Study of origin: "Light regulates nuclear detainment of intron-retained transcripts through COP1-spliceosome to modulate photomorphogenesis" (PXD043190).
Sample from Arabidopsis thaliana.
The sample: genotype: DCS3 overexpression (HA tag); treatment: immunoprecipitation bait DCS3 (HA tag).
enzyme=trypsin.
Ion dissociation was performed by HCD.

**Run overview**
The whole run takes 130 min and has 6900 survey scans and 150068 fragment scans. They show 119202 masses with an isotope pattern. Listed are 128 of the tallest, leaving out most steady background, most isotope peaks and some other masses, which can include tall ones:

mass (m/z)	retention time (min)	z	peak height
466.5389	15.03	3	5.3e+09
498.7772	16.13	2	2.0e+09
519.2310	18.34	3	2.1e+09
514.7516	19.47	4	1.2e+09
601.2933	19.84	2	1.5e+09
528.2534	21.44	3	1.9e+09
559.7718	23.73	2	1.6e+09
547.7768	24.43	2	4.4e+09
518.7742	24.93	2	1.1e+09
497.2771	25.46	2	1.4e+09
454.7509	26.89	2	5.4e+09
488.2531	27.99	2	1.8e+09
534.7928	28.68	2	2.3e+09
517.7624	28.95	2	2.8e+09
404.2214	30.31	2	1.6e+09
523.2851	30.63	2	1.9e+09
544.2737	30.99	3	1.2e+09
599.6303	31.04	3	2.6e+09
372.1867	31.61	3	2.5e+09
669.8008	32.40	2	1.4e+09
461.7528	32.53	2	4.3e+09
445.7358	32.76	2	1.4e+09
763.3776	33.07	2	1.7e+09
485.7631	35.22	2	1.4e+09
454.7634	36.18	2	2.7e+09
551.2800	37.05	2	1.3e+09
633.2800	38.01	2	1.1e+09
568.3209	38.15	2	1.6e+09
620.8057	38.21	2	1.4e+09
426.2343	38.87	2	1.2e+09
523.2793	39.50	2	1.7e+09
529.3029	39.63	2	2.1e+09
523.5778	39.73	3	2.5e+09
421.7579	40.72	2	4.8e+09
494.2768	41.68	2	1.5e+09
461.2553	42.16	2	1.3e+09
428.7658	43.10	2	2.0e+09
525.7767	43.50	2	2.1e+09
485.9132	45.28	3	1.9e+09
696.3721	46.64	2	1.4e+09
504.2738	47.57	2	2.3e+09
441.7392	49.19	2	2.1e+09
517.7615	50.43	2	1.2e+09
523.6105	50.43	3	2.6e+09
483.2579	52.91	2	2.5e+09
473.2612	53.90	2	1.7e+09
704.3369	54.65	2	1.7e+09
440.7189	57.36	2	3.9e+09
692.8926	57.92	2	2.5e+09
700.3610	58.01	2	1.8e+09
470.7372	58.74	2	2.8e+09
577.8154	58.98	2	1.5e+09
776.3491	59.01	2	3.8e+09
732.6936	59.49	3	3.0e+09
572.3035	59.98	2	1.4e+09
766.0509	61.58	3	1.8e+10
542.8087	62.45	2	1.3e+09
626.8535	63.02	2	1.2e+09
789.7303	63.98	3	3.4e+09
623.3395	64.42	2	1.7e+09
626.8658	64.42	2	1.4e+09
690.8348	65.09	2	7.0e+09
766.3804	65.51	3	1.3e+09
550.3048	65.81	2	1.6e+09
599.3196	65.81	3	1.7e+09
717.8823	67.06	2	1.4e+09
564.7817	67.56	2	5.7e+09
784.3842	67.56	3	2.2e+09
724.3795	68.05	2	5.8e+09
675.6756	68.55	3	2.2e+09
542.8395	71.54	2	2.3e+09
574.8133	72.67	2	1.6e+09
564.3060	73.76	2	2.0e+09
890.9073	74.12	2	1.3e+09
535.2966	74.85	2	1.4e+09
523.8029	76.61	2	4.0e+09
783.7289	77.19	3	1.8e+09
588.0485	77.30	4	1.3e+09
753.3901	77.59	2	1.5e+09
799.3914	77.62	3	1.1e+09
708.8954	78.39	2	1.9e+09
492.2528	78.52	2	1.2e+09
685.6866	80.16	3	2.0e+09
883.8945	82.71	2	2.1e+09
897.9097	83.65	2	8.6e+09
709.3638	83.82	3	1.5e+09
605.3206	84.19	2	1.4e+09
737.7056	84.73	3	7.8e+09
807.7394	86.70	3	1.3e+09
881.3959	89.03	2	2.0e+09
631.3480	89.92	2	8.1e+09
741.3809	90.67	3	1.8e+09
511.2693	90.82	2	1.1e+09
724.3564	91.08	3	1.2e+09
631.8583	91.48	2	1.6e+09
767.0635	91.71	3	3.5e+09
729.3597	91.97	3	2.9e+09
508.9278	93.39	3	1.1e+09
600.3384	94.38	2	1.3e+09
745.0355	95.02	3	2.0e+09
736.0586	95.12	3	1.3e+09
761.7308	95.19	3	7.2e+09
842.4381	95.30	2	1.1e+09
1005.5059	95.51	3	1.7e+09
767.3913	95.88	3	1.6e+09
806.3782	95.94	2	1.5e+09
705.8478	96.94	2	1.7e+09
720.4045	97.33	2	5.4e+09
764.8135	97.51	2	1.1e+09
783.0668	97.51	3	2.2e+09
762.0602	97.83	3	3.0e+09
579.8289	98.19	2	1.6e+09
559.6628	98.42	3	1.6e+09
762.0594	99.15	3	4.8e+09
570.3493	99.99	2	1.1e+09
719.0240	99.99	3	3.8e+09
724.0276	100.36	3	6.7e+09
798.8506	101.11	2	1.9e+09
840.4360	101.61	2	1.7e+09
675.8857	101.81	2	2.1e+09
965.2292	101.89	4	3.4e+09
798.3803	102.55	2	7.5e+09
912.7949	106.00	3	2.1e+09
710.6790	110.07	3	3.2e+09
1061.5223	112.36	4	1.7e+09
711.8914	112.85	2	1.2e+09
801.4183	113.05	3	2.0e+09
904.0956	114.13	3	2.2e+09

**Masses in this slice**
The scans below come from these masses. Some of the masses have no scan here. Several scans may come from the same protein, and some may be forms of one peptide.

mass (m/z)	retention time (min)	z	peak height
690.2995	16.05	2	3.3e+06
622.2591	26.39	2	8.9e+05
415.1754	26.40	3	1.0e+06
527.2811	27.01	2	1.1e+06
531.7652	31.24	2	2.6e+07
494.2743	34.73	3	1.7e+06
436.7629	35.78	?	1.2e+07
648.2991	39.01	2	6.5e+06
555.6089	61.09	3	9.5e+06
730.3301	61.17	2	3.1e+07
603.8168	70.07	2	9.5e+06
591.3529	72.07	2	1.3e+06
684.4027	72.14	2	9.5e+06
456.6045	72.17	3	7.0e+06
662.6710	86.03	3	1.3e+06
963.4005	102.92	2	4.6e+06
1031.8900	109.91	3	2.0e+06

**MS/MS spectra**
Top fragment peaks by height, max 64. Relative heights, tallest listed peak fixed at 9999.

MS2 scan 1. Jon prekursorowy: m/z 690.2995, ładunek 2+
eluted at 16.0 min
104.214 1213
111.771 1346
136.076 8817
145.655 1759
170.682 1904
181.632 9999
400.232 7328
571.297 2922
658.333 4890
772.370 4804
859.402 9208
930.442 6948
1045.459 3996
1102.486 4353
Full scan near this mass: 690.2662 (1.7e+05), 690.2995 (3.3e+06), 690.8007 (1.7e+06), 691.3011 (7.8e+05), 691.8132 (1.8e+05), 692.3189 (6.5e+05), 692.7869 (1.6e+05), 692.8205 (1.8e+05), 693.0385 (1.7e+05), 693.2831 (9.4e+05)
Annotated peaks:
400.232 → y3 +PQR
571.297 → y5 +GN
658.333 → y6 +S
772.370 → y7 +N
859.402 → y8 +S
930.442 → y9 +A
1045.459 → y10 +D
1102.486 → y11 +G
136.076 → imm. Y
Candidate peptides: {"GGYGDASNSGNPQR": "99%"}
Protein: Serrate RNA effector molecule (SE, Q9ZVD0)

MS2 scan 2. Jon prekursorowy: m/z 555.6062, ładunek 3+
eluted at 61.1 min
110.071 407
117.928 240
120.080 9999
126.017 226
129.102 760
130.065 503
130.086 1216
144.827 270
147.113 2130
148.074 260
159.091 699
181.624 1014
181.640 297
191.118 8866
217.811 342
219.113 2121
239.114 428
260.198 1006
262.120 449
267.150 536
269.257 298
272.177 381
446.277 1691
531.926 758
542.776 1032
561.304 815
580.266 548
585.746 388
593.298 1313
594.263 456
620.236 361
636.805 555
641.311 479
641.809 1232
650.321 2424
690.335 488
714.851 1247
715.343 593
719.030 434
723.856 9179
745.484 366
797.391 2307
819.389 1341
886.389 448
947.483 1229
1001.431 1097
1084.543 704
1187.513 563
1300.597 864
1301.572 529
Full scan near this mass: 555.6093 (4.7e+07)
Annotated peaks:
147.113 → y1 +K
260.198 → y2 +L
446.277 → y3 +W
561.304 → y4 +D
819.389 → y6 +EE
947.483 → y7 +K
1084.543 → y8 +H
542.776 → y8^2
593.298 → y9^2 +T
650.321 → y10^2 +N
723.856 → y11^2 +F
797.391 → y12^2 +F
531.926 → y12^3
219.113 → b2 +AF
129.102 → y1-H2O
130.086 → y1-NH3
641.311 → y10-H2O^2
641.809 → y10-NH3^2
714.851 → y11-H2O^2
715.343 → y11-NH3^2
191.118 → a2
239.114 → TH internal
262.120 → FN internal
110.071 → imm. H
120.080 → imm. F
159.091 → imm. W
Candidate peptides: {"AFFNTHKEEDWLK": "99%"}
Protein: Serrate RNA effector molecule (SE, Q9ZVD0)

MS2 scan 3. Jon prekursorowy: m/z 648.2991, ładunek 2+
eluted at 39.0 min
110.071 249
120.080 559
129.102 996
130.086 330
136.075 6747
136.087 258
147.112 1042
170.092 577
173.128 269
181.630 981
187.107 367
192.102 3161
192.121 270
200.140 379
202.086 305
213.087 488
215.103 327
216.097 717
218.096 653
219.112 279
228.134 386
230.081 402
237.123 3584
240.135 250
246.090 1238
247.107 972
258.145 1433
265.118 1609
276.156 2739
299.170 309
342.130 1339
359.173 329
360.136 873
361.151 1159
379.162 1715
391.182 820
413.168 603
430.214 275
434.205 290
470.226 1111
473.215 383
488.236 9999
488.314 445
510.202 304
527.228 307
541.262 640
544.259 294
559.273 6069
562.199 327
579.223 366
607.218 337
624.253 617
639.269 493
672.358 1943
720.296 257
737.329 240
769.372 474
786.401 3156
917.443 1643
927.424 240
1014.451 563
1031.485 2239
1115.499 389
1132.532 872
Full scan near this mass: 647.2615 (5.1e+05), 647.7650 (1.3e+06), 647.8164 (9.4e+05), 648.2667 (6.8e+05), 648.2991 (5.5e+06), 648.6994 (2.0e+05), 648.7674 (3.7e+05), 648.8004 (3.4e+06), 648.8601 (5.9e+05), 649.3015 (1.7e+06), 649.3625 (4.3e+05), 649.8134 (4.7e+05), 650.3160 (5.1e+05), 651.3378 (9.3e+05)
Annotated peaks:
147.112 → y1 +K
276.156 → y2 +E
391.182 → y3 +D
488.236 → y4 +P
559.273 → y5 +A
672.358 → y6 +I
786.401 → y7 +N
917.443 → y8 +M
1031.485 → y9 +N
1132.532 → y10 +T
265.118 → b2 +YT
379.162 → b3 +N
510.202 → b4 +M
737.329 → b6 +NI
129.102 → y1-H2O
130.086 → y1-NH3
258.145 → y2-H2O
470.226 → y4-H2O
541.262 → y5-H2O
769.372 → y7-NH3
1014.451 → y9-NH3
1115.499 → y10-NH3
247.107 → b2-H2O
361.151 → b3-H2O
607.218 → b5-NH3
720.296 → b6-NH3
237.123 → a2
200.140 → NI-CO internal
213.087 → PD internal
216.097 → TN internal
218.096 → NM-CO internal
228.134 → NI internal
246.090 → NM internal
299.170 → NIA internal
342.130 → PDE internal
359.173 → MNI internal
360.136 → NMN internal
413.168 → APDE internal
430.214 → MNIA internal
473.215 → NMNI internal
136.075 → imm. Y
Candidate peptides: {"YTNMNIAPDEK": "99%"}
Protein: Pre-mRNA-splicing factor SLU7-A (SMP1, Q9SHY8)

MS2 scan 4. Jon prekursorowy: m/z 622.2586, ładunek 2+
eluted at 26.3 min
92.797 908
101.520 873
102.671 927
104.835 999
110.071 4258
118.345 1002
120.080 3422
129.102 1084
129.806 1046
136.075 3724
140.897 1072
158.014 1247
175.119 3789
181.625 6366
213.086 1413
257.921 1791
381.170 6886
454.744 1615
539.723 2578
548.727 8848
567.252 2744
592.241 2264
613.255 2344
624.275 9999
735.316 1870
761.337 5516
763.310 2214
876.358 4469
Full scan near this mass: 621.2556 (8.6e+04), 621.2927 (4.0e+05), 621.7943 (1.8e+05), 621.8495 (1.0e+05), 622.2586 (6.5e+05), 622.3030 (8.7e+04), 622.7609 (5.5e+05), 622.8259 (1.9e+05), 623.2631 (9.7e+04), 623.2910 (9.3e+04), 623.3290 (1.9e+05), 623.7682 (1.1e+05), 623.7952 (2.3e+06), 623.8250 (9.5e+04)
Annotated peaks:
175.119 → y1 +R
567.252 → y5
624.275 → y6 +G
761.337 → y7 +H
381.170 → y7^2
876.358 → y8 +D
548.727 → y10^2 +GY
539.723 → y10-H2O^2
613.255 → parent-H2O^2
110.071 → imm. H
120.080 → imm. F
136.075 → imm. Y
Candidate peptides: {"FGYDHGGGYDR": "99%"}
Protein: Serrate RNA effector molecule (SE, Q9ZVD0)

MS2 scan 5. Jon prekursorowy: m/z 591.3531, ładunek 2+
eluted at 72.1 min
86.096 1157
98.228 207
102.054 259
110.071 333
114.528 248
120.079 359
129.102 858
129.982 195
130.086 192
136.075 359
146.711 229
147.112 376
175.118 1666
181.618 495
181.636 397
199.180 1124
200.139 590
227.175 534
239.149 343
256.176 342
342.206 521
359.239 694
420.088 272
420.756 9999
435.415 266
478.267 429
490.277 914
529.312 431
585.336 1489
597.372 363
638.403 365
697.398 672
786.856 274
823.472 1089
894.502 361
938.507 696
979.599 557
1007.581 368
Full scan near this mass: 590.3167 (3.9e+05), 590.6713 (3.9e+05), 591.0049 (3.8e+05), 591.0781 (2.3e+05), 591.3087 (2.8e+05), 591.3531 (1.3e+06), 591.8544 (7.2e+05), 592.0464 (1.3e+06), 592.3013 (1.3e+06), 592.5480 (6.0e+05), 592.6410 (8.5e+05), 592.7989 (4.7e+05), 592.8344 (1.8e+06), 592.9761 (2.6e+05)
Annotated peaks:
175.118 → y1 +R
359.239 → y3 +AL
585.336 → y5 +PE
420.756 → y7^2 +VR
478.267 → y8^2 +D
227.175 → b2 +LI
342.206 → b3 +D
597.372 → b5 +VR
823.472 → b7 +PE
894.502 → b8 +A
1007.581 → b9 +L
938.507 → y8-NH3
199.180 → a2
256.176 → VR internal
86.096 → imm. L/I
102.054 → imm. E
Candidate peptides: {"LIDVRPEALR": "99%"}
Protein: hypothetical protein (AT9943_LOCUS14067, A0A7G2ESL0)

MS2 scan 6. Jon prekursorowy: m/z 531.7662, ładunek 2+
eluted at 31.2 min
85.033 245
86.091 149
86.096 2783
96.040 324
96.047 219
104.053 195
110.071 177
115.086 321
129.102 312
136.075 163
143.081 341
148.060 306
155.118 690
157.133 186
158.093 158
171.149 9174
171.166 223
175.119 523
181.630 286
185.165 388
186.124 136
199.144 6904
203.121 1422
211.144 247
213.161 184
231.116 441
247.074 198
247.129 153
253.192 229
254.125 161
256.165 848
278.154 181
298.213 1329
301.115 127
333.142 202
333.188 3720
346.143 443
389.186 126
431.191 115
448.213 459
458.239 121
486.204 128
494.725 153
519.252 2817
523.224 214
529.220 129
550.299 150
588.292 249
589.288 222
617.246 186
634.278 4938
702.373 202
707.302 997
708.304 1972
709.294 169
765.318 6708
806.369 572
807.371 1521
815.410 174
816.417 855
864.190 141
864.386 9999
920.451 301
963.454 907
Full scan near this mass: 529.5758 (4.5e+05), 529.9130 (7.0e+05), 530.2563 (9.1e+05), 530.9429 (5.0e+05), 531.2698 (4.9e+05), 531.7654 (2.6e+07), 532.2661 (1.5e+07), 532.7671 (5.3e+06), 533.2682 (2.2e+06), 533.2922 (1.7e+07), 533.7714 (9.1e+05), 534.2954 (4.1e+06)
Annotated peaks:
175.119 → y1 +R
333.188 → y3 +GT
448.213 → y4 +D
519.252 → y5 +A
634.278 → y6 +D
765.318 → y7 +M
864.386 → y8 +V
963.454 → y9 +V
199.144 → b2 +VV
298.213 → b3 +V
158.093 → y1-NH3
431.191 → y4-NH3
617.246 → y6-NH3
171.149 → a2
203.121 → VM-CO internal
231.116 → VM internal
247.074 → MD internal
346.143 → VMD internal
104.053 → imm. M
Candidate peptides: {"VVVMDADGTR": "99%"}
Protein: hypothetical protein (AT9943_LOCUS14067, A0A7G2ESL0)

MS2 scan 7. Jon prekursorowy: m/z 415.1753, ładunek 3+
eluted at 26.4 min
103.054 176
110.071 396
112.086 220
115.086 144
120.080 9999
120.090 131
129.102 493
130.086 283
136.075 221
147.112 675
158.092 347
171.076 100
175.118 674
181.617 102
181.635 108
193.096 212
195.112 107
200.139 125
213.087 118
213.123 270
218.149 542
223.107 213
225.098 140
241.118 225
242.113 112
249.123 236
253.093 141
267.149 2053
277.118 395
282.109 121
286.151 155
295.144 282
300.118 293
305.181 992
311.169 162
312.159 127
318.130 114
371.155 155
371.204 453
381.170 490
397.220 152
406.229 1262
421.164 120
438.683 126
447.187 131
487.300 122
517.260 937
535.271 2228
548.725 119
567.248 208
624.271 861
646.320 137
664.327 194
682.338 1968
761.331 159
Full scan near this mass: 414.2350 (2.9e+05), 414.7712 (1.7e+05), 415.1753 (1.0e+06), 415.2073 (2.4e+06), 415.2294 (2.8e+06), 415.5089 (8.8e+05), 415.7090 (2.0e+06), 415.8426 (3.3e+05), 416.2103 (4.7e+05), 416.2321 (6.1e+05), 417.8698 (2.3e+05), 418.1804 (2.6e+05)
Same neutral mass as scan 4, in a different charge state and at about the same time. The peaks in common include scan 4's y1, y5, y6, y7, y7^2 and y10^2.
Annotated peaks:
175.118 → y1 +R
567.248 → y5
624.271 → y6 +G
761.331 → y7 +H
381.170 → y7^2
438.683 → y8^2 +D
548.725 → y10^2 +GY
158.092 → y1-NH3
225.098 → DH-CO internal
253.093 → DH internal
110.071 → imm. H
112.086 → imm. R-NH3
120.080 → imm. F
136.075 → imm. Y
Candidate peptides: {"FGYDHGGGYDR": "99%"}
Protein: Serrate RNA effector molecule (SE, Q9ZVD0)

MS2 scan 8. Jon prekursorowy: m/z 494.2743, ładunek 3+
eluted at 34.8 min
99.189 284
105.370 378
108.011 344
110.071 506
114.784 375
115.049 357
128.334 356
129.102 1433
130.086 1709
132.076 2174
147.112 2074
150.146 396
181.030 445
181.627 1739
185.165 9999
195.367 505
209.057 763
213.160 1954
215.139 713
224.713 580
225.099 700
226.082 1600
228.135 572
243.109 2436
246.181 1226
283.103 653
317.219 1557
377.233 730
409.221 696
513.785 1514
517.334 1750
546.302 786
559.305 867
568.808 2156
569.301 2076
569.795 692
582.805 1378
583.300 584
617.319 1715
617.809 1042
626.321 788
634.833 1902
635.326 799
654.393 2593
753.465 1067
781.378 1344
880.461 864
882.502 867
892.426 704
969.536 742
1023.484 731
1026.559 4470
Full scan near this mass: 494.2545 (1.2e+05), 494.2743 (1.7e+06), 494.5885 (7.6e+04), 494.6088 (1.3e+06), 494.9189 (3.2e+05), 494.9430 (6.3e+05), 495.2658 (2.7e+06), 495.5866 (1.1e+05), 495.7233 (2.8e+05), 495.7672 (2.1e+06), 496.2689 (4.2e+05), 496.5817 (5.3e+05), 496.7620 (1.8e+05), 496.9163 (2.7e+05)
Annotated peaks:
147.112 → y1 +K
246.181 → y2 +V
317.219 → y3 +A
517.334 → y5 +SI
654.393 → y6 +H
753.465 → y7 +V
377.233 → y7^2
882.502 → y8 +E
969.536 → y9 +S
1026.559 → y10 +G
513.785 → y10^2
634.833 → y12^2 +NQ
213.160 → b2 +VI
582.805 → b11^2
129.102 → y1-H2O
130.086 → y1-NH3
568.808 → y11-H2O^2
569.301 → y11-NH3^2
626.321 → y12-NH3^2
185.165 → a2
225.099 → HS internal
228.135 → IN internal
243.109 → NQ internal
409.221 → HSIA internal
110.071 → imm. H
Candidate peptides: {"VINQGSEVHSIAVK": "99%"}
Protein: Pentatricopeptide repeat-containing protein At1g19720 (DYW7, Q9FXH1)

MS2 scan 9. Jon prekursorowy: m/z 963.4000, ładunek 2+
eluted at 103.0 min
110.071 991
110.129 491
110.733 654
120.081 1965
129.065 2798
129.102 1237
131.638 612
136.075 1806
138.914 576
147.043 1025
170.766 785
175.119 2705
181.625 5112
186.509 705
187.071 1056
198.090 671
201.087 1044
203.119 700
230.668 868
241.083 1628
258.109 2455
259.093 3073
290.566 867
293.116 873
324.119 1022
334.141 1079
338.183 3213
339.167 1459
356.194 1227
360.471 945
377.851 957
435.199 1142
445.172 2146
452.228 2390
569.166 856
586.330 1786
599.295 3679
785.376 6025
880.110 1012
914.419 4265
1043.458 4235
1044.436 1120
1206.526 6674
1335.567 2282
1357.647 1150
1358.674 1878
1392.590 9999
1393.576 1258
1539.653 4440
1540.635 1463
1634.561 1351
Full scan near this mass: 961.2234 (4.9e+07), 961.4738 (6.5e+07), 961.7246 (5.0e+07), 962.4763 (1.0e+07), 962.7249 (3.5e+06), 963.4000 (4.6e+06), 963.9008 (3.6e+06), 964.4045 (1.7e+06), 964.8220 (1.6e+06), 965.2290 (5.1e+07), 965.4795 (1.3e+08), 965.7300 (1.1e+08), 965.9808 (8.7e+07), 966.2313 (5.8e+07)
Annotated peaks:
175.119 → y1 +R
338.183 → y2 +Y
452.228 → y3 +N
599.295 → y4 +F
785.376 → y5 +W
914.419 → y6 +E
1043.458 → y7 +E
1206.526 → y8 +Y
1335.567 → y9 +E
1392.590 → y10 +G
1539.653 → y11 +F
129.065 → b2 +GA
258.109 → b3 +E
435.199 → y3-NH3
187.071 → GE internal
201.087 → AE internal
241.083 → EE-H2O internal
259.093 → EE internal
293.116 → EY internal
334.141 → EFG internal
445.172 → EEW internal
120.081 → imm. F
136.075 → imm. Y
Candidate peptides: {"GAEEFGEYEEWFNYR": "99%"}
Protein: Serine/threonine-protein kinase STN8, chloroplastic (STN8, Q9LZV4)

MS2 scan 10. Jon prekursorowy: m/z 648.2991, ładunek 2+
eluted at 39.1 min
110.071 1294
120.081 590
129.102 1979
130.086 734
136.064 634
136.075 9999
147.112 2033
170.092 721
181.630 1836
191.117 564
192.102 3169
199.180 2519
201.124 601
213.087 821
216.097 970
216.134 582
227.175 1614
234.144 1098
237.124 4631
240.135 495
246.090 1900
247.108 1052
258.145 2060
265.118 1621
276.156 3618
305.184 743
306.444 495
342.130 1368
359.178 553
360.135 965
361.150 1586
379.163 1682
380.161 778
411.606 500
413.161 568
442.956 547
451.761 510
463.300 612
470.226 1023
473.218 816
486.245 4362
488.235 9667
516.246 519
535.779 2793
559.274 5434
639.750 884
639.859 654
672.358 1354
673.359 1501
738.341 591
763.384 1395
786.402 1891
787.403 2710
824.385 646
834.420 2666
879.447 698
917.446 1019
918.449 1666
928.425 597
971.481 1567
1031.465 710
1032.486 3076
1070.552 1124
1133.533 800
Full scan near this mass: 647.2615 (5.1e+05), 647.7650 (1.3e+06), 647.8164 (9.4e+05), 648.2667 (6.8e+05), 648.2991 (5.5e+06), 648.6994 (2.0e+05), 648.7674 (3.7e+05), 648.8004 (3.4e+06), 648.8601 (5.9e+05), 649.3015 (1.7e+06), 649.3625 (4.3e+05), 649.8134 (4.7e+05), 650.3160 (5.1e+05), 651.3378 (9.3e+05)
The same precursor as scan 3 and at about the same time. The peaks in common include scan 3's b3, y1, y2, y4, y5, y6, y7 and y8.
Annotated peaks:
147.112 → y1 +K
276.156 → y2 +E
488.235 → y4 +PD
559.274 → y5 +A
672.358 → y6 +I
786.402 → y7 +N
917.446 → y8 +M
516.246 → y9^2 +N
265.118 → b2 +YT
379.163 → b3 +N
129.102 → y1-H2O
130.086 → y1-NH3
258.145 → y2-H2O
470.226 → y4-H2O
247.108 → b2-H2O
361.150 → b3-H2O
237.124 → a2
213.087 → PD internal
216.097 → TN internal
246.090 → NM internal
342.130 → PDE internal
359.178 → MNI internal
360.135 → NMN internal
473.218 → NMNI internal
136.075 → imm. Y
Candidate peptides: {"YTNMNIAPDEK": "99%"}
Protein: Pre-mRNA-splicing factor SLU7-A (SMP1, Q9SHY8)

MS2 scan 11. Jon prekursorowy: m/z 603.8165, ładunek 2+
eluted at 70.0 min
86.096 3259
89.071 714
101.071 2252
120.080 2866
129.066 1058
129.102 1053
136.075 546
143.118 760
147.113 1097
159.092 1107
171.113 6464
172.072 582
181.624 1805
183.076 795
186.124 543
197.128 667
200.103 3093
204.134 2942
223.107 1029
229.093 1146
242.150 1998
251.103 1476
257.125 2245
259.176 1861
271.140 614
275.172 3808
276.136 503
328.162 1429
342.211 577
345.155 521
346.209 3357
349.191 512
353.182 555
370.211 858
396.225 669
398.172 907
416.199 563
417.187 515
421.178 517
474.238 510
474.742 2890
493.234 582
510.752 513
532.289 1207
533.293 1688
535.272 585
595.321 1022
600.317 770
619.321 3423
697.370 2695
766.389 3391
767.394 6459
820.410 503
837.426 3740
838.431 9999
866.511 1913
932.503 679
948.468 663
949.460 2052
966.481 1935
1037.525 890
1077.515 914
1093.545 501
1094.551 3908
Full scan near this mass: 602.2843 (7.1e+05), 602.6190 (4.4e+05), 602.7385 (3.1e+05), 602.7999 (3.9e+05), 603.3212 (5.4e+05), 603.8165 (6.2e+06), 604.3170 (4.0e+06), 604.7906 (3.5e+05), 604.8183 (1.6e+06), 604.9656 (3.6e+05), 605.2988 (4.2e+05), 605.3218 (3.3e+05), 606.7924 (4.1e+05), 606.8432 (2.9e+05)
Annotated peaks:
147.113 → y1 +K
204.134 → y2 +G
275.172 → y3 +A
346.209 → y4 +A
532.289 → y5 +W
619.321 → y6 +S
766.389 → y7 +F
837.426 → y8 +A
1093.545 → y11 +GAQ
171.113 → b2 +LG
242.150 → b3 +A
370.211 → b4 +Q
129.102 → y1-H2O
186.124 → y2-H2O
474.238 → y9-H2O^2
353.182 → b4-NH3
143.118 → a2
342.211 → a4
200.103 → AAG internal
257.125 → GAQ internal
271.140 → AQA internal
328.162 → GAQA internal
345.155 → SWA internal
86.096 → imm. L/I
101.071 → imm. Q
120.080 → imm. F
159.092 → imm. W
Candidate peptides: {"LGAQAFSWAAGK": "99%"}
Protein: hypothetical protein (AT9943_LOCUS14067, A0A7G2ESL0)

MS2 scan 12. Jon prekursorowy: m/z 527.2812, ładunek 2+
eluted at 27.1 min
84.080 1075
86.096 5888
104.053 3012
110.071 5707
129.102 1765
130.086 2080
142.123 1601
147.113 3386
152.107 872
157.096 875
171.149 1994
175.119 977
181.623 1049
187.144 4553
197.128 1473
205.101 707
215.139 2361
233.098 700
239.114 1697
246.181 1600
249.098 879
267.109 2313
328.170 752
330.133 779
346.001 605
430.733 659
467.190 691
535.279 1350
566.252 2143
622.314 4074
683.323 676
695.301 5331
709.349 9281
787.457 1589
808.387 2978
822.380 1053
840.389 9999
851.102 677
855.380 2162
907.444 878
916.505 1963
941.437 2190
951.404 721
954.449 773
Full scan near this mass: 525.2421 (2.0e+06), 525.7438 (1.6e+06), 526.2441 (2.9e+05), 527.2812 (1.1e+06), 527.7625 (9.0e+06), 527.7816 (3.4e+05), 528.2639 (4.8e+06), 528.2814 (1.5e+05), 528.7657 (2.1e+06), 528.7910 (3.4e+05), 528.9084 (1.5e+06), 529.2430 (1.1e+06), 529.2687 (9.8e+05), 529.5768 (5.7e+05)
Annotated peaks:
147.113 → y1 +K
246.181 → y2 +V
787.457 → y7
916.505 → y8 +E
267.109 → b2 +HE
467.190 → b4 +EA
566.252 → b5 +V
695.301 → b6 +E
808.387 → b7 +L
907.444 → b8 +V
129.102 → y1-H2O
130.086 → y1-NH3
249.098 → b2-H2O
239.114 → a2
84.080 → imm. K-NH3
86.096 → imm. L/I
110.071 → imm. H
Candidate peptides: {"HEEAVELVK": "99%"}
Protein: Pentatricopeptide repeat-containing protein At1g19720 (DYW7, Q9FXH1)
Likely also present: LTMSSSSVSR (2+), giving y1 175.119, b2 215.139, y6 622.314, y7 709.349, y8 840.389, y9 941.437

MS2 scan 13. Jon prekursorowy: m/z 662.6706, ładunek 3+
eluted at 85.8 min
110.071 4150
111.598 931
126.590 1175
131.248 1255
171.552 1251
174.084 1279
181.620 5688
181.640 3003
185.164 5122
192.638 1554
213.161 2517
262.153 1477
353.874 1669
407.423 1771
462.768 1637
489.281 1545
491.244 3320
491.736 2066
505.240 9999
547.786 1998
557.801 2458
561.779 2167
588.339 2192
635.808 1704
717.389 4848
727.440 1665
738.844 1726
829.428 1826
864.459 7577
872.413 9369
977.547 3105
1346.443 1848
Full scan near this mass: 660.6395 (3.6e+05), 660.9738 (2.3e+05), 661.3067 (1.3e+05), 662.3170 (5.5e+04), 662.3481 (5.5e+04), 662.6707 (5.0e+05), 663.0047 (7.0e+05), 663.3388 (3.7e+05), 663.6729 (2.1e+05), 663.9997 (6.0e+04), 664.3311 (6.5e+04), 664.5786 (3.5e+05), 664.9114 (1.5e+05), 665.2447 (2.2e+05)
Annotated peaks:
262.153 → y2 +SR
489.281 → y4 +IN
588.339 → y5 +V
717.389 → y6 +E
864.459 → y7 +F
977.547 → y8 +L
557.801 → y9^2 +H
872.413 → b8
505.240 → b9^2 +H
561.779 → b10^2 +L
185.164 → VI-CO internal
213.161 → VI internal
110.071 → imm. H
Candidate peptides: {"AVDRETAEHLFEVINSR": "90%"}
Protein: Glycerol-3-phosphate dehydrogenase [NAD(+)] GPDHC1, cytosolic (GPDHC1, O22216)

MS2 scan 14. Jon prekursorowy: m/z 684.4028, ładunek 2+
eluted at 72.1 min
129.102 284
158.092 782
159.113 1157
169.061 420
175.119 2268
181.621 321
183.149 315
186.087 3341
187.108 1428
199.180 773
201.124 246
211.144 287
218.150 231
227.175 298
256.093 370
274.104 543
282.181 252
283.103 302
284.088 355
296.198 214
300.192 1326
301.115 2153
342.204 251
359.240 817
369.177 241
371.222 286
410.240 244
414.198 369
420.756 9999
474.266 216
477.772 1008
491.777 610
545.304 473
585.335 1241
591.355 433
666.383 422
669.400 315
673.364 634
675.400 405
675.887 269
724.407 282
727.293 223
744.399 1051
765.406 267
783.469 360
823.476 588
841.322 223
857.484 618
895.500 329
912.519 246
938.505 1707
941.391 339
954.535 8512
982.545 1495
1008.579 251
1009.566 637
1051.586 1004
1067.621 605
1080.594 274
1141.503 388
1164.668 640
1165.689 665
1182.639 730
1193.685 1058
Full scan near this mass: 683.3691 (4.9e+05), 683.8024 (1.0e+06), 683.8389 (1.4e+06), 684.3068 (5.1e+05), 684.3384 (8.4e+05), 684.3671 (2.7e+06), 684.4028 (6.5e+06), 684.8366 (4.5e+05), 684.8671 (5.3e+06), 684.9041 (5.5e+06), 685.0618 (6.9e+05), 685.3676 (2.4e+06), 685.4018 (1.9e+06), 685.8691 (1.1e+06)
Against scan 5, this peptide measures about 186.10 Da heavier. Shared peaks include that scan's y1, y3, y5 and y7^2. Moved by the same mass: scan 5's b5 to 783.469 (b7 here), b7 to 1009.566 (b9 here), b8 to 1080.594 (b10 here), b9 to 1193.685 (b11 here).
Annotated peaks:
175.119 → y1 +R
359.240 → y3 +AL
585.335 → y5 +PE
371.222 → y6^2 +R
420.756 → y7^2 +V
591.355 → y10^2 +LID
187.108 → b2 +SV
300.192 → b3 +L
783.469 → b7
1009.566 → b9 +PE
1080.594 → b10 +A
1193.685 → b11 +L
158.092 → y1-NH3
724.407 → y6-NH3
823.476 → y7-NH3
938.505 → y8-NH3
1051.586 → y9-NH3
1164.668 → y10-NH3
282.181 → b3-H2O
159.113 → a2
1165.689 → a11
675.400 → parent-H2O^2
675.887 → parent-NH3^2
199.180 → LI-CO internal
227.175 → LI internal
342.204 → LID internal
Candidate peptides: {"SVLIDVRPEALR": "99%"}
Protein: hypothetical protein (AT9943_LOCUS14067, A0A7G2ESL0)

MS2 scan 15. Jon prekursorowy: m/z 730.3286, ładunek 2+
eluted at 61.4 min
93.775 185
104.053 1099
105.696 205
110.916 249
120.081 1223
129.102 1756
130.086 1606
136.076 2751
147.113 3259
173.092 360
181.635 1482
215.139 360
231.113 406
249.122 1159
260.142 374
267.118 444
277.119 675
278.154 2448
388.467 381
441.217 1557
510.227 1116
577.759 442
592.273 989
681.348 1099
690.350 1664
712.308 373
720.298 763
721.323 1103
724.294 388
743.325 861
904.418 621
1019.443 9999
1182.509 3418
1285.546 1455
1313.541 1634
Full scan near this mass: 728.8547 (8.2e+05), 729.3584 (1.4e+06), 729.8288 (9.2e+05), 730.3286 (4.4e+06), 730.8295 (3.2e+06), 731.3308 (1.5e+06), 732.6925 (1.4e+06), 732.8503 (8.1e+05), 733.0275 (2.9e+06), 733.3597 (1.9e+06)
Annotated peaks:
147.113 → y1 +K
278.154 → y2 +M
441.217 → y3 +Y
592.273 → y10^2
277.119 → b2 +FE
720.298 → b6
904.418 → b8 +LA
1019.443 → b9 +D
510.227 → b9^2
1182.509 → b10 +Y
1313.541 → b11 +M
129.102 → y1-H2O
130.086 → y1-NH3
260.142 → y2-H2O
249.122 → a2
1285.546 → a11
721.323 → parent-H2O^2
104.053 → imm. M
120.081 → imm. F
136.076 → imm. Y
Candidate peptides: {"FEGDRDLADYMK": "99%"}
Protein: Serine/threonine-protein kinase STN8, chloroplastic (STN8, Q9LZV4)

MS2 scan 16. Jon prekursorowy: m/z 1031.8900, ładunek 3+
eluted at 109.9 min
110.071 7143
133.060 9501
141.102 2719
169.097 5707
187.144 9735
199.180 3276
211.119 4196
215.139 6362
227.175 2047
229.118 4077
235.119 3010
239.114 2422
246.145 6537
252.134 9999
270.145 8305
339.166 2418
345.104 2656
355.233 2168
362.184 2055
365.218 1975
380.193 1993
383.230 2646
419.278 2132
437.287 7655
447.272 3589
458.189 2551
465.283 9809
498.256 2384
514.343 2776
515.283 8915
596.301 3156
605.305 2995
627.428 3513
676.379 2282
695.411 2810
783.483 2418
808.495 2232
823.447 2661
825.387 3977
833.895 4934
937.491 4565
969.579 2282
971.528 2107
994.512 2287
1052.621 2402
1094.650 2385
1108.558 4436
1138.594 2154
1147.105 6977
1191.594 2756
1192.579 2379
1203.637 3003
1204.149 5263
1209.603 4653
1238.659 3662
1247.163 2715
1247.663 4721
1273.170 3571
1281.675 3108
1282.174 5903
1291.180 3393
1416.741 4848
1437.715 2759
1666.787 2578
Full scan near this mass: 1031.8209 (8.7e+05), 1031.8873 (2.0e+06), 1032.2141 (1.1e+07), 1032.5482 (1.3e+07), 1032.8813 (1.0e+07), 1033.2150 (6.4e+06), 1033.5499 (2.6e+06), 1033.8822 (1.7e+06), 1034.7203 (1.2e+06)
Annotated peaks: nothing assigned
Candidate peptides: no peptide assigned

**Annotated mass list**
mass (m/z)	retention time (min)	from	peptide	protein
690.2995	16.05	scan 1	GGYGDASNSGNPQR	SE
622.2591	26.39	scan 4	FGYDHGGGYDR	SE
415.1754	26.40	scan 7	FGYDHGGGYDR	SE
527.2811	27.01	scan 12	HEEAVELVK	DYW7
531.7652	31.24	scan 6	VVVMDADGTR	hypothetical protein (A0A7G2ESL0)
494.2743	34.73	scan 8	VINQGSEVHSIAVK	DYW7
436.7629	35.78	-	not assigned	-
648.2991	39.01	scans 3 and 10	YTNMNIAPDEK	SMP1
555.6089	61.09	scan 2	AFFNTHKEEDWLK	SE
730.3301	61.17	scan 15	FEGDRDLADYMK	STN8
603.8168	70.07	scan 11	LGAQAFSWAAGK	hypothetical protein (A0A7G2ESL0)
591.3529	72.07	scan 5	LIDVRPEALR	hypothetical protein (A0A7G2ESL0)
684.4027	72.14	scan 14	SVLIDVRPEALR	hypothetical protein (A0A7G2ESL0)
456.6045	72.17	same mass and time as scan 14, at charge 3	SVLIDVRPEALR	hypothetical protein (A0A7G2ESL0)
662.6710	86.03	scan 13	AVDRETAEHLFEVINSR	GPDHC1
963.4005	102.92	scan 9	GAEEFGEYEEWFNYR	STN8
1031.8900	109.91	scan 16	not assigned	-

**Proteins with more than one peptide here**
- Scans 1, 2, 4 and 7: 3 peptides of Serrate RNA effector molecule (SE, Q9ZVD0). These scans cover residues 140-150, 179-192 and 232-244 of its 720 residues.
- Scans 5, 6, 11 and 14: 4 peptides of hypothetical protein (AT9943_LOCUS14067, A0A7G2ESL0). These scans cover residues 380-391, 450-459 and 581-592 of its 717 residues.
- Scans 8 and 12: 2 peptides of Pentatricopeptide repeat-containing protein At1g19720 (DYW7, Q9FXH1). These scans cover residues 263-271 and 367-380 of its 894 residues.
- Scans 9 and 15: 2 peptides of Serine/threonine-protein kinase STN8, chloroplastic (STN8, Q9LZV4). These scans cover residues 194-208 and 244-255 of its 495 residues.